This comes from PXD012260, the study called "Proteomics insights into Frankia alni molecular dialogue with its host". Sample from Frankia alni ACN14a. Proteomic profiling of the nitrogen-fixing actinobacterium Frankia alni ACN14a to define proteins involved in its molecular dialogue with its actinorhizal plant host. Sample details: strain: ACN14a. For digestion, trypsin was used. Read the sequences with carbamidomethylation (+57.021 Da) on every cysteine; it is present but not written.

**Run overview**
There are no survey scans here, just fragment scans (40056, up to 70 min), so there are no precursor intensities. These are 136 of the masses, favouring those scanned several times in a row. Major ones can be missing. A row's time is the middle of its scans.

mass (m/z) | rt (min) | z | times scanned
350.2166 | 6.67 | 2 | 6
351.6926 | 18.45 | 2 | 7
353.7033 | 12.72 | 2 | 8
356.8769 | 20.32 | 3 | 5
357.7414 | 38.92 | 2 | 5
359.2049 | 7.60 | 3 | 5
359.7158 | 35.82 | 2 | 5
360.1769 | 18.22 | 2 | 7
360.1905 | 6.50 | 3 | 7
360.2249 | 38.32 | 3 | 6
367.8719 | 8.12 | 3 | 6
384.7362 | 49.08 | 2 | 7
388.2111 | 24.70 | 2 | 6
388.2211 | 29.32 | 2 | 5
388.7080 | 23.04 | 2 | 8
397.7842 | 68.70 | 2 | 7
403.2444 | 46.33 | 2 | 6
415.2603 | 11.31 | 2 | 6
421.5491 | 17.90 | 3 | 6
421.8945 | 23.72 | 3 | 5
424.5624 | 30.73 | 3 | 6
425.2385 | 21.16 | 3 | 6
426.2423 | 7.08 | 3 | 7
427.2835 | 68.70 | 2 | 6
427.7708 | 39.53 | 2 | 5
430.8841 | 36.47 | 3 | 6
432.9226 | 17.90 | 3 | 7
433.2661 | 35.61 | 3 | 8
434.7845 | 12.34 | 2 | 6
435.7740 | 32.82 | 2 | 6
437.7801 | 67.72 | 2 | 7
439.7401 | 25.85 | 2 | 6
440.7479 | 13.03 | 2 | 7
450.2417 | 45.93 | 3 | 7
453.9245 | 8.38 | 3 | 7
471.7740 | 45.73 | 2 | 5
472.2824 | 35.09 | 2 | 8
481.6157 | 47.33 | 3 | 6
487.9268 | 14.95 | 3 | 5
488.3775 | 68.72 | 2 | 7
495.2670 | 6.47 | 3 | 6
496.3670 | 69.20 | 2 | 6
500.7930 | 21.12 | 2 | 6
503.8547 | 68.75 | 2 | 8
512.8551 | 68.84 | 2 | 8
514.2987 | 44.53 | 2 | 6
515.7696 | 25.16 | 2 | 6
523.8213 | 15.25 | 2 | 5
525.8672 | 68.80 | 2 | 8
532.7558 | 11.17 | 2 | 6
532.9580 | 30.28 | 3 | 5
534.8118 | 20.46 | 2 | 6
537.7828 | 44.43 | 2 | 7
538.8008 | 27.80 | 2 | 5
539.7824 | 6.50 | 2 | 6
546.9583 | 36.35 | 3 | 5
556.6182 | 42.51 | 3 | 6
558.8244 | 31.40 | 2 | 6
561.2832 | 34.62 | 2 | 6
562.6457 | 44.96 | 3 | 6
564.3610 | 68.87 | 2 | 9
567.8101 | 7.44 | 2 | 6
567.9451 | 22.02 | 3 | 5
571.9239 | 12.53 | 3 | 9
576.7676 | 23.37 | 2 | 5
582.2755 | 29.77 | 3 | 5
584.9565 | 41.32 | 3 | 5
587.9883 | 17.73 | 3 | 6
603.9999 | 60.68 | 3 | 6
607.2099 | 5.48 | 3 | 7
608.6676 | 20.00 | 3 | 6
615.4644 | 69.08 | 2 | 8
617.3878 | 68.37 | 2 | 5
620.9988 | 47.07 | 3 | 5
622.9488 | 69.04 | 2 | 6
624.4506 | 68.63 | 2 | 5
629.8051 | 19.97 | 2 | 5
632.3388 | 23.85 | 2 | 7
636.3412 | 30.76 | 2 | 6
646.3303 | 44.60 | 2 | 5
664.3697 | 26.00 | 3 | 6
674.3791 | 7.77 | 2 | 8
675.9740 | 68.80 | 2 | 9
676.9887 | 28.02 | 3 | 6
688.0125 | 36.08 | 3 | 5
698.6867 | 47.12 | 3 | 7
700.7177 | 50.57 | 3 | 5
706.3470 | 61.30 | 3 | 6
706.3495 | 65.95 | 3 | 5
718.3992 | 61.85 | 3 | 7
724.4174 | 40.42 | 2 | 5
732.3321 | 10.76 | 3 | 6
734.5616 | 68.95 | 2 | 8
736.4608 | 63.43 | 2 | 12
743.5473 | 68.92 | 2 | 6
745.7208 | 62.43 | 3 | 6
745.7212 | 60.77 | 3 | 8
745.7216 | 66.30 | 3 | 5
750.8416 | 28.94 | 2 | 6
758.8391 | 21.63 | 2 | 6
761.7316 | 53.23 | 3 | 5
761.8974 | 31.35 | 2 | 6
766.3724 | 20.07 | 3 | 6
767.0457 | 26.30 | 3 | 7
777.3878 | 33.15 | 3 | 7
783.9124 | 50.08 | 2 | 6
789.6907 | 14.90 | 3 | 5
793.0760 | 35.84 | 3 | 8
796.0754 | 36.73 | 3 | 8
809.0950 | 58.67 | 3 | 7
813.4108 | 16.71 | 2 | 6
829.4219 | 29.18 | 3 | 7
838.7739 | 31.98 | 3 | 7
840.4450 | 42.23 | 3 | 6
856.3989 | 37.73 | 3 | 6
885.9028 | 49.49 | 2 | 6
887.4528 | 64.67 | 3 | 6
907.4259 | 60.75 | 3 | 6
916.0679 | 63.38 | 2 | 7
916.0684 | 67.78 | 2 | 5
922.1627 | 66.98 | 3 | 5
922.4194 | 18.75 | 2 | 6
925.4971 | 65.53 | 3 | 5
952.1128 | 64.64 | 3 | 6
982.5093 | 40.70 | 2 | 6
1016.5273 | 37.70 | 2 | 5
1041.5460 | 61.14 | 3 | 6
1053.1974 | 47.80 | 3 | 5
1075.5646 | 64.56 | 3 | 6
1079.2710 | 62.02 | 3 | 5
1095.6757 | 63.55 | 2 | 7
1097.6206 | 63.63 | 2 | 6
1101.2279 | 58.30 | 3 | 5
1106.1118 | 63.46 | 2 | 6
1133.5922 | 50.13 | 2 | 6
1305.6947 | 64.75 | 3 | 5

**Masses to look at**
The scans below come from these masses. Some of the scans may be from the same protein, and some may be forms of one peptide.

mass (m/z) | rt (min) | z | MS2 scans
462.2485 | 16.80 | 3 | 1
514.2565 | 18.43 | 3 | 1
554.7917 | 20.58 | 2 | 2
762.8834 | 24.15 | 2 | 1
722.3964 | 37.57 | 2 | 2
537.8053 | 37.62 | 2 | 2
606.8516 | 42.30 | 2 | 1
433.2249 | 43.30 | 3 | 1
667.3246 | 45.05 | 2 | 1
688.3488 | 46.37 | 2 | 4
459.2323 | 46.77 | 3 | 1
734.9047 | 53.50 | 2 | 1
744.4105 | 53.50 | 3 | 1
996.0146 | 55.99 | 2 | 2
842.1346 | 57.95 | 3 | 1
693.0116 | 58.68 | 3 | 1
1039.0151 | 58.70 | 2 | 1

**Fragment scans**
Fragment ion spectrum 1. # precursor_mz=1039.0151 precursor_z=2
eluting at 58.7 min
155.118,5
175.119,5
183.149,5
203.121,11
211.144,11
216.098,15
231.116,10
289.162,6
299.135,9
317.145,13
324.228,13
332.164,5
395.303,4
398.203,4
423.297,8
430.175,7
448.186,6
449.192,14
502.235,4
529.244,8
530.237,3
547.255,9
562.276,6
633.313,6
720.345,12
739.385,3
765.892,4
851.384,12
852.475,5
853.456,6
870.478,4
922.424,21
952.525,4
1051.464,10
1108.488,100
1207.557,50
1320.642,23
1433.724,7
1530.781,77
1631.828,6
Fragment annotation: y1 (175.119); int. PL-CO (183.149); a2 (203.121); int. PL (211.144); int. TN (216.098); b2 (231.116); y3 (289.162); int. TNT-H2O (299.135); int. TNT (317.145); int. PLL (324.228); b3 (332.164); int. PLLV (423.297); int. MTNT (448.186); y4 (449.192); b5-H2O (529.244); b5 (547.255); y5 (562.276); y6 (633.313); y7 (720.345); b7-H2O (739.385); y15++ (765.892); y8 (851.384); b8-NH3 (853.456); b8 (870.478); y9 (922.424); b9-NH3 (952.525); y10 (1051.464); y11 (1108.488); y12 (1207.557); y13 (1320.642); y14 (1433.724); y15 (1530.781); y16 (1631.828)
Assignment: VMTNTPLLVGEAMSAICGGR
Confidence: confident, 99%

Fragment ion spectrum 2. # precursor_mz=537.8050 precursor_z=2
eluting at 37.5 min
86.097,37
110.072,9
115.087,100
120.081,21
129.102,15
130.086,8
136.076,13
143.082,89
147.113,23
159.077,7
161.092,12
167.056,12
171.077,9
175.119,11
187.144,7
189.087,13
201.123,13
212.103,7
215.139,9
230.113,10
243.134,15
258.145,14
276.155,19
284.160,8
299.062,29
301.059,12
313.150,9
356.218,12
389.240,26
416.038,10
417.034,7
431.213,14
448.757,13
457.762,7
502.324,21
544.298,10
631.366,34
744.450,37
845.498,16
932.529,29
Fragment annotation: imm L/I (86.097); a2 (115.087); y1-H2O (129.102); y1-NH3 (130.086); b2 (143.082); y1 (147.113); int. AS (159.077); int. ST-CO (161.092); int. ST-H2O (171.077); int. TL-CO (187.144); int. ST (189.087); b3-H2O (212.103); int. TL (215.139); b3 (230.113); int. LE (243.134); y2-H2O (258.145); y2 (276.155); b4-H2O (313.150); int. LEI (356.218); y3 (389.240); int. STLE (431.213); y8-H2O++ (457.762); y4 (502.324); y5 (631.366); y6 (744.450); y7 (845.498); y8 (932.529)
Assignment: AASTLEIIEK
Confidence: confident, 99%

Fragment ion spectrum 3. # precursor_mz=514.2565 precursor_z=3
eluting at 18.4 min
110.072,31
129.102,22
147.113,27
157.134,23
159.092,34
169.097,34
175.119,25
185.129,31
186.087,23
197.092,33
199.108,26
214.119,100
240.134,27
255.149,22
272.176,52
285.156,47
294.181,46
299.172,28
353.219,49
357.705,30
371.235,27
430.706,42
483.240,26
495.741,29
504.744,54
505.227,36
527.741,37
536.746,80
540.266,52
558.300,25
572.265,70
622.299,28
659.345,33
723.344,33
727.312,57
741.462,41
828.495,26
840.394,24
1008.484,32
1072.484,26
Fragment annotation: imm H (110.072); y1 (175.119); b2-NH3 (197.092); b2 (214.119); b3 (285.156); int. NAL (299.172); int. ALAP (353.219); y8++ (430.706); y10-CH4SO++ (504.744); y10-H2O++ (527.741); y10++ (536.746); y11-CH4SO++ (540.266); y6-CH4SO (558.300); y11++ (572.265); y6 (622.299); y7-CH4SO (659.345); y7 (723.344); y10-CH4SO (1008.484); y10 (1072.484)
Assignment: VNALAPDHTATAGM(ox)R
Confidence: confident, 99%

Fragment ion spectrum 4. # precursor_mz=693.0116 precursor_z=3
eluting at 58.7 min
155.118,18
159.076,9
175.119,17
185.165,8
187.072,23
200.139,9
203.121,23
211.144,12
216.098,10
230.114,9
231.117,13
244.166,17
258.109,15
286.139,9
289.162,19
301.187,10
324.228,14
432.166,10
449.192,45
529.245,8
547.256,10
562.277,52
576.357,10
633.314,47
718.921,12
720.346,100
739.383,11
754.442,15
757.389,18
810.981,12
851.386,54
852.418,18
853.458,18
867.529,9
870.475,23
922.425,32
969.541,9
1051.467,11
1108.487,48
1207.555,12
The same neutral mass as scan 1, in a different charge state and at about the same time. Shared peaks include scan 1's y5, y6, y7, y8, y9, y10, y11 and y12.
Fragment annotation: int. SA (159.076); y1 (175.119); int. GE (187.072); a2 (203.121); int. PL (211.144); int. TN (216.098); b2 (231.117); int. GEA (258.109); int. VGE (286.139); y3 (289.162); int. PLL (324.228); y4-NH3 (432.166); y4 (449.192); b5-H2O (529.245); b5 (547.256); y5 (562.277); y6 (633.314); y7 (720.346); b7-H2O (739.383); b7 (757.389); y8 (851.386); b8 (870.475); y9 (922.425); b9 (969.541); y10 (1051.467); y11 (1108.487); y12 (1207.555)
Assignment: VMTNTPLLVGEAMSAICGGR
Confidence: confident, 99%

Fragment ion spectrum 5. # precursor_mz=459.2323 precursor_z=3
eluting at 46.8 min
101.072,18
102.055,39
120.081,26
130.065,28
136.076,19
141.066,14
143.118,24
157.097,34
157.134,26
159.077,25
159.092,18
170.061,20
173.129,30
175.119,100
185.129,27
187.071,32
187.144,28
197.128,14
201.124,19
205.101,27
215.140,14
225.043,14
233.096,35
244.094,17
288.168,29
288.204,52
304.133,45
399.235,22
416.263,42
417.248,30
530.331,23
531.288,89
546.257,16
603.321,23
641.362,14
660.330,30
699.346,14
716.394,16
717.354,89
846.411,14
Fragment annotation: imm Q (101.072); imm E (102.055); int. AL-CO (157.134); int. GE-CO (159.077); y1 (175.119); int. AL (185.129); int. GE (187.071); a2 (205.101); b2 (233.096); int. DQ (244.094); y2 (288.204); b3 (304.133); y3-NH3 (399.235); y3 (416.263); y4 (531.288); b5 (546.257); y5 (660.330); y6-H2O (699.346); y6 (717.354)
Assignment: TMALELGEDQIR
Confidence: confident, 99%

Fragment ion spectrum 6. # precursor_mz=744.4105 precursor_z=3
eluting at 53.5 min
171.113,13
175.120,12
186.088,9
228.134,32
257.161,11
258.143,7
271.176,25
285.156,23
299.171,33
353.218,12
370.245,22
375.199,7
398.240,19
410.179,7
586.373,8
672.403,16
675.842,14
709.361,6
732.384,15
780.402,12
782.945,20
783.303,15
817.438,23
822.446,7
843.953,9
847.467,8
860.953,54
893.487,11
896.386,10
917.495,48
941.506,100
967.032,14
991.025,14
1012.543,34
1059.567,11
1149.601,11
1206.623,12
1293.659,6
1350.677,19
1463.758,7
Fragment annotation: b2 (171.113); y1 (175.120); int. GGA (186.088); b3 (228.134); int. LSG (258.143); a4 (271.176); int. GGAV (285.156); b4 (299.171); a5 (370.245); y3 (375.199); b5 (398.240); y6 (672.403); y14++ (675.842); y15++ (732.384); y17++ (817.438); y18++ (860.953); y19++ (917.495); y9 (941.506); y20++ (967.032); y10 (1012.543); y23++ (1059.567); y11 (1149.601); y12 (1206.623); y13 (1293.659); y14 (1350.677); y15 (1463.758)
Assignment: LGGAVLSGLLGSGHAPGDVVVAER
Confidence: confident, 99%

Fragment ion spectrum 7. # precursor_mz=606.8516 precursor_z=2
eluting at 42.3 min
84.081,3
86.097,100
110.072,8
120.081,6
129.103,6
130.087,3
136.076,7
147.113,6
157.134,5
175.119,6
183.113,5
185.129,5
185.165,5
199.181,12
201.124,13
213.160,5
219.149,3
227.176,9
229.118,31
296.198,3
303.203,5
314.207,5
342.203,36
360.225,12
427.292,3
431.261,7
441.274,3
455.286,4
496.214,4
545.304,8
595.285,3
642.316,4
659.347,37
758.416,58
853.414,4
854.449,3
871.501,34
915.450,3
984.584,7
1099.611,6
Fragment annotation: imm K-NH3 (84.081); imm L/I (86.097); y1-H2O (129.103); y1-NH3 (130.087); y1 (147.113); int. LV-CO (185.165); int. IL-CO (199.181); a2 (201.124); int. LV (213.160); int. IL (227.176); b2 (229.118); y3 (303.203); a3 (314.207); b3 (342.203); y4 (360.225); a4 (427.292); y5 (431.261); int. DILV (441.274); b4 (455.286); y6 (545.304); y7-NH3 (642.316); y7 (659.347); y8 (758.416); y9 (871.501); y10 (984.584); y11 (1099.611)
Assignment: LDILVNNAGGVK
Confidence: confident, 99%

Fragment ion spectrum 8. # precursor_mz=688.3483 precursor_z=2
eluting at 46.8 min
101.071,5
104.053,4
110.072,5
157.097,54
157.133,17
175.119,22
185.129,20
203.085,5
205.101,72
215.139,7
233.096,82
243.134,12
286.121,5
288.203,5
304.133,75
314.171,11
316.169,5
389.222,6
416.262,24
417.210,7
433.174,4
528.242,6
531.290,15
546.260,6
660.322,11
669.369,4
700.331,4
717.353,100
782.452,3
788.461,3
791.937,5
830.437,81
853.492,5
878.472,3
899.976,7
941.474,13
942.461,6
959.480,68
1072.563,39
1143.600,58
Same neutral mass as scan 5, at another charge and at about the same time. The peaks in common include that scan's b2, b3, b5, y1, y2, y3, y4 and y6.
Fragment annotation: imm Q (101.071); imm M (104.053); int. AL-CO (157.133); y1 (175.119); int. AL (185.129); int. MA (203.085); a2 (205.101); int. LE-CO (215.139); b2 (233.096); int. LE (243.134); b3-H2O (286.121); y2 (288.203); b3 (304.133); int. ALE (314.171); int. MAL (316.169); y3 (416.262); y4 (531.290); b5 (546.260); y6-NH3 (700.331); y6 (717.353); y7 (830.437); y8-H2O (941.474); y8-NH3 (942.461); y8 (959.480); y9 (1072.563); y10 (1143.600)
Assignment: TMALELGEDQIR
Confidence: confident, 99%

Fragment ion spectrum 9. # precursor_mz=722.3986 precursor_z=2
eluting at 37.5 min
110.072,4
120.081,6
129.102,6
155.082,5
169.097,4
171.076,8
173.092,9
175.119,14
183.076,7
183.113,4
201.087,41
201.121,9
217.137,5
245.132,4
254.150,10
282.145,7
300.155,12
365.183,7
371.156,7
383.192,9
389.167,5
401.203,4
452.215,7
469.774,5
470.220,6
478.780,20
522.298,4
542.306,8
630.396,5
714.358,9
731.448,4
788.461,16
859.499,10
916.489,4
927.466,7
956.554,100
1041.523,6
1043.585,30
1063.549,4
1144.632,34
Fragment annotation: int. PA (169.097); a2 (173.092); y1 (175.119); b2-H2O (183.076); int. VT-H2O (183.113); b2 (201.087); int. VT (201.121); b3-H2O (282.145); b3 (300.155); b4-H2O (383.192); b4 (401.203); y10-H2O++ (469.774); y10++ (478.780); y11++ (522.298); y6 (630.396); y7 (731.448); y8 (788.461); y9 (859.499); y10 (956.554); y11 (1043.585); y12 (1144.632)
Assignment: EAVTSPAGTTVAALR
Confidence: fairly confident, 90%

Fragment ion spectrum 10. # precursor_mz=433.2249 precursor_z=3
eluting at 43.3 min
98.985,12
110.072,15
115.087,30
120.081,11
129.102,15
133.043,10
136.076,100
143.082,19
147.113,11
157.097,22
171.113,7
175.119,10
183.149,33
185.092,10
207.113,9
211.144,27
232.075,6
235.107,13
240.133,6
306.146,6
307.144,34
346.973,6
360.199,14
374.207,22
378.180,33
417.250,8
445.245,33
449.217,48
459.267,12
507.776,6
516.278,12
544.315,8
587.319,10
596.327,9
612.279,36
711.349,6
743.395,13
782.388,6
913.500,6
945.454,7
Fragment annotation: a2 (115.087); y1-H2O (129.102); imm C(cam) (133.043); imm Y (136.076); b2 (143.082); y1 (147.113); int. AV (171.113); int. PL-CO (183.149); int. YA-CO (207.113); int. PL (211.144); int. AC (232.075); int. YA (235.107); b3 (240.133); int. YAA (306.146); y2 (307.144); int. PLY (374.207); y3 (378.180); int. APLY (445.245); y4 (449.217); b5 (516.278); int. PLYAV (544.315); b6 (587.319); y5 (612.279); y6 (711.349); y7 (782.388); y8 (945.454)
Assignment: AAPLYAVYAACK
Confidence: confident, 99%

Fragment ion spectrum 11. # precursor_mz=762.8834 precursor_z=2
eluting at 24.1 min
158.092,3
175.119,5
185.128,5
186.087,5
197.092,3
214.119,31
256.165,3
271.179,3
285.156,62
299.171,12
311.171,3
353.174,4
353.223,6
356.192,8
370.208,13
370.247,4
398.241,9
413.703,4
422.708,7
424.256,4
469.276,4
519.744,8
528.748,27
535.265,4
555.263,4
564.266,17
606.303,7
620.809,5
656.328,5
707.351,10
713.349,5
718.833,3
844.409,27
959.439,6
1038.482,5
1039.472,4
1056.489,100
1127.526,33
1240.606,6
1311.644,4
Against scan 3, this peptide measures about 16.00 Da lighter. Recurring here: scan 3's b2, b3 and y1. Shifted by that mass, divided by the ion's charge: scan 3's y6 to 606.303, y7 to 707.351, y8++ to 422.708, y10 to 1056.489, y10++ to 528.748.
Fragment annotation: y1-NH3 (158.092); y1 (175.119); int. AL (185.128); int. NA (186.087); b2-NH3 (197.092); b2 (214.119); int. ALA (256.165); b3 (285.156); int. NAL (299.171); int. NALA (370.208); a4 (370.247); b4 (398.241); y8-H2O++ (413.703); y8++ (422.708); b5 (469.276); y10-H2O++ (519.744); y10++ (528.748); y5 (535.265); y11-H2O++ (555.263); y11++ (564.266); y6 (606.303); y12++ (620.809); y13++ (656.328); y7 (707.351); y14++ (713.349); y8 (844.409); y9 (959.439); y10-H2O (1038.482); y10-NH3 (1039.472); y10 (1056.489); y11 (1127.526); y12 (1240.606); y13 (1311.644)
Assignment: VNALAPDHTATAGMR
Confidence: confident, 99%

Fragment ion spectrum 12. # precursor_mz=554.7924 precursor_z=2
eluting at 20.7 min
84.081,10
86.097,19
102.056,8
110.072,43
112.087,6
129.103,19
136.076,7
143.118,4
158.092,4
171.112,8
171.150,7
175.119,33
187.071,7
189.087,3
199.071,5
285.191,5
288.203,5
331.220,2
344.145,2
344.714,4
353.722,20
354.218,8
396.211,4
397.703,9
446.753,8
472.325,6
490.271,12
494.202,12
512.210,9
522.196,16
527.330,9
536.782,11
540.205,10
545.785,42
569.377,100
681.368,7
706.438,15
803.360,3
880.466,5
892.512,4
Fragment annotation: imm L/I (86.097); a1 (102.056); imm H (110.072); imm R-NH3 (112.087); y1-NH3 (158.092); y1 (175.119); int. GE (187.071); a2 (189.087); b2-H2O (199.071); y5++ (285.191); y2 (288.203); y6++ (353.722); y8++ (446.753); y4 (472.325); y9++ (490.271); a5 (512.210); b5-H2O (522.196); b5 (540.205); precursor-H2O++ (545.785); y5 (569.377); y6 (706.438)
Assignment: ESGEHPALLR
Confidence: confident, 99%

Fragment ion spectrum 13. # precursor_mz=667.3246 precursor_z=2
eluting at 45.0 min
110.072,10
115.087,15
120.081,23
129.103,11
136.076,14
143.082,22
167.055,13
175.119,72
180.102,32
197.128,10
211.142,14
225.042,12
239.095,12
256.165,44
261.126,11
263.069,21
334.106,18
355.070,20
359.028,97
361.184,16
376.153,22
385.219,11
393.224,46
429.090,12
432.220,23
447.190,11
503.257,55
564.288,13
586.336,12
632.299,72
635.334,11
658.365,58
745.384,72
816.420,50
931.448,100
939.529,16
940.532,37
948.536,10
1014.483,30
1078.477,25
Fragment annotation: a2 (115.087); b2 (143.082); y1 (175.119); b3 (256.165); int. LM(ox) (261.126); int. M(ox)D (263.069); int. M(ox)DA (334.106); y3 (361.184); int. LM(ox)D (376.153); y4 (432.220); int. ALM(ox)D (447.190); y5 (503.257); y6 (632.299); y7 (745.384); y8 (816.420); y9 (931.448); y10-CH4SO (1014.483); y10 (1078.477)
Assignment: AALM(ox)DALEAAADR
Confidence: confident, 99%

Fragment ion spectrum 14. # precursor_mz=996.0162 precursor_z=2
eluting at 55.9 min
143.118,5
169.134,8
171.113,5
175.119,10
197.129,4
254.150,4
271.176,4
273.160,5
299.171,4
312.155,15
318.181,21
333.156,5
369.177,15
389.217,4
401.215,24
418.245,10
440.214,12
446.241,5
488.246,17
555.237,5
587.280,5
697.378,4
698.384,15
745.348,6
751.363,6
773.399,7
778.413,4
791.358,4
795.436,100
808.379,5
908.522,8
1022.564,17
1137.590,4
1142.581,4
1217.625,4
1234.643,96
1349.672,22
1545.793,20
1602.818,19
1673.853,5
Fragment annotation: a2 (143.118); int. PV-CO (169.134); b2 (171.113); y1 (175.119); int. PV (197.129); int. GPV (254.150); int. PVD (312.155); b3 (318.181); int. GPVD (369.177); b4 (389.217); y3 (401.215); a5 (418.245); int. PDNL (440.214); b5 (446.241); y4 (488.246); y6 (698.384); y14++ (773.399); y7-NH3 (778.413); y7 (795.436); y8 (908.522); y9 (1022.564); y10 (1137.590); y11-NH3 (1217.625); y11 (1234.643); y12 (1349.672); y14 (1545.793); y15 (1602.818); y16 (1673.853)
Assignment: GIFAGPVDPDNLPPLSPER
Confidence: confident, 99%

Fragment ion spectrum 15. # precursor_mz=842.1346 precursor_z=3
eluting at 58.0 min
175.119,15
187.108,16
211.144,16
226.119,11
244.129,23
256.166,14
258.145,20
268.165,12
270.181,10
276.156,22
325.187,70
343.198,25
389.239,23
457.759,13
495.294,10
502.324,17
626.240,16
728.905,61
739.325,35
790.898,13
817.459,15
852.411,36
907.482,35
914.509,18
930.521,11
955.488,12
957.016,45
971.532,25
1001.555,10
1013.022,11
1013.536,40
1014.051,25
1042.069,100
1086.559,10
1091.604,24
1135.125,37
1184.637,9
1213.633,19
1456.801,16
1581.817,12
Compared with scan 2, the neutral mass is about 1449.79 Da heavier. The peaks in common include that scan's y2, y3 and y4.
Fragment annotation: int. VS (187.108); int. GVS-H2O (226.119); int. GVS (244.129); b3 (256.166); y2-H2O (258.145); int. VGL (270.181); y2 (276.156); b4-H2O (325.187); b4 (343.198); y3 (389.239); y8-H2O++ (457.759); y4 (502.324); y13++ (728.905); y16++ (907.482); y17++ (957.016); y19++ (1042.069); y20++ (1091.604); y21++ (1135.125); y13 (1456.801)
Assignment: VGVSVGLVEIDPERAASTLEIIEK
Confidence: fairly confident, 90%

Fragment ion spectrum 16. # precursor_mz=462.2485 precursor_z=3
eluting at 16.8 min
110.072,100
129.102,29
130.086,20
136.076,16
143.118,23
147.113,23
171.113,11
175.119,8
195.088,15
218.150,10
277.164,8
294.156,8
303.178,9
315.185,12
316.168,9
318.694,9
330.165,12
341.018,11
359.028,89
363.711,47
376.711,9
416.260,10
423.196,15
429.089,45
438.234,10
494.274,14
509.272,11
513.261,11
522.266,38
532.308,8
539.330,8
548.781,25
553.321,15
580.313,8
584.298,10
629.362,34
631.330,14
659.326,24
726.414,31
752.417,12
Fragment annotation: imm H (110.072); y1-H2O (129.102); y1-NH3 (130.086); y1 (147.113); b2 (195.088); y2 (218.150); b3 (294.156); y7++ (315.185); b6++ (330.165); y8++ (363.711); b4 (423.196); int. PPTAA (438.234); a5 (494.274); int. PPTAAA (509.272); b10++ (513.261); b5 (522.266); y6 (532.308); b11++ (548.781); b12++ (584.298); y7 (629.362); a6 (631.330); b6 (659.326); y8 (726.414)
Assignment: HGVEVHPPTAAAAK
Confidence: confident, 99%

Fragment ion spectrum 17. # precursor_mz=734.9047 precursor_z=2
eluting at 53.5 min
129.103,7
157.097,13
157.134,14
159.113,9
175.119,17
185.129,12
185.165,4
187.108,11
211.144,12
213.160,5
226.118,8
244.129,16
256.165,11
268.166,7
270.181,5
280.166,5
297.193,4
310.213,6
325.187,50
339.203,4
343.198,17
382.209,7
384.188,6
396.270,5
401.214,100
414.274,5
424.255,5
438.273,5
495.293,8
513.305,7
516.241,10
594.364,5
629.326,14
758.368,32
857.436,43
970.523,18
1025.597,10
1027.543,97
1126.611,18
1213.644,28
Against scan 15, the neutral mass is about 1055.59 Da lighter. Shared peaks include that scan's b3 and b4. Shifted by that mass: scan 15's y13 to 401.214 (y3 here).
Fragment annotation: a2 (129.103); b2 (157.097); int. VS-CO (159.113); y1 (175.119); int. LV-CO (185.165); int. VS (187.108); int. LV (213.160); int. GVS-H2O (226.118); int. GVS (244.129); b3 (256.165); int. VGL (270.181); b4-H2O (325.187); b4 (343.198); y3-NH3 (384.188); y3 (401.214); b5-H2O (424.255); y4 (516.241); b7-H2O (594.364); y5 (629.326); y6 (758.368); y7 (857.436); y8 (970.523); y9 (1027.543); y10 (1126.611); y11 (1213.644)
Assignment: VGVSVGLVEIDPER
Confidence: confident, 99%

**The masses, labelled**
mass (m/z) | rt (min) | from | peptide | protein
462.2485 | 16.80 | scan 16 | HGVEVHPPTAAAAK | proC
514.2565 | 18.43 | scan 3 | VNALAPDHTATAGM(ox)R | Short-chain dehydrogenase (Q0RFU0)
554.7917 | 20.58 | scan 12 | ESGEHPALLR | proC
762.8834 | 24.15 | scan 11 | VNALAPDHTATAGMR | Short-chain dehydrogenase (Q0RFU0)
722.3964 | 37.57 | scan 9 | EAVTSPAGTTVAALR | proC
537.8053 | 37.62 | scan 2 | AASTLEIIEK | Short-chain dehydrogenase (Q0RFU0)
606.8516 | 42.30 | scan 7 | LDILVNNAGGVK | Short-chain dehydrogenase (Q0RFU0)
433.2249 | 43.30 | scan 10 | AAPLYAVYAACK | Short-chain dehydrogenase (Q0RFU0)
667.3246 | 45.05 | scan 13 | AALM(ox)DALEAAADR | proC
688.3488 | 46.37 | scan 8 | TMALELGEDQIR | Short-chain dehydrogenase (Q0RFU0)
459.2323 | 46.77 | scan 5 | TMALELGEDQIR | Short-chain dehydrogenase (Q0RFU0)
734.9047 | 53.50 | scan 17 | VGVSVGLVEIDPER | Short-chain dehydrogenase (Q0RFU0)
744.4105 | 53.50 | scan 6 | LGGAVLSGLLGSGHAPGDVVVAER | proC
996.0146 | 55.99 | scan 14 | GIFAGPVDPDNLPPLSPER | Short-chain dehydrogenase (Q0RFU0)
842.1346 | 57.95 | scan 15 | VGVSVGLVEIDPERAASTLEIIEK | Short-chain dehydrogenase (Q0RFU0)
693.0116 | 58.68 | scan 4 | VMTNTPLLVGEAMSAICGGR | proC
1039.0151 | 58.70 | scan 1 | VMTNTPLLVGEAMSAICGGR | proC

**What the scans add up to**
- Scans 1, 4, 6, 9, 12, 13 and 16: 6 peptides of Pyrroline-5-carboxylate reductase (proC, Q0RS26). These scans cover residues 6-29, 41-54, 109-128, 208-232 and 241-253 of its 260 residues.
- Scans 2, 3, 5, 7, 8, 10, 11, 14, 15 and 17: 8 peptides of Short-chain dehydrogenase (FRAAL5011, Q0RFU0). These scans cover residues 39-62, 94-105, 159-170 and 179-224 of its 293 residues.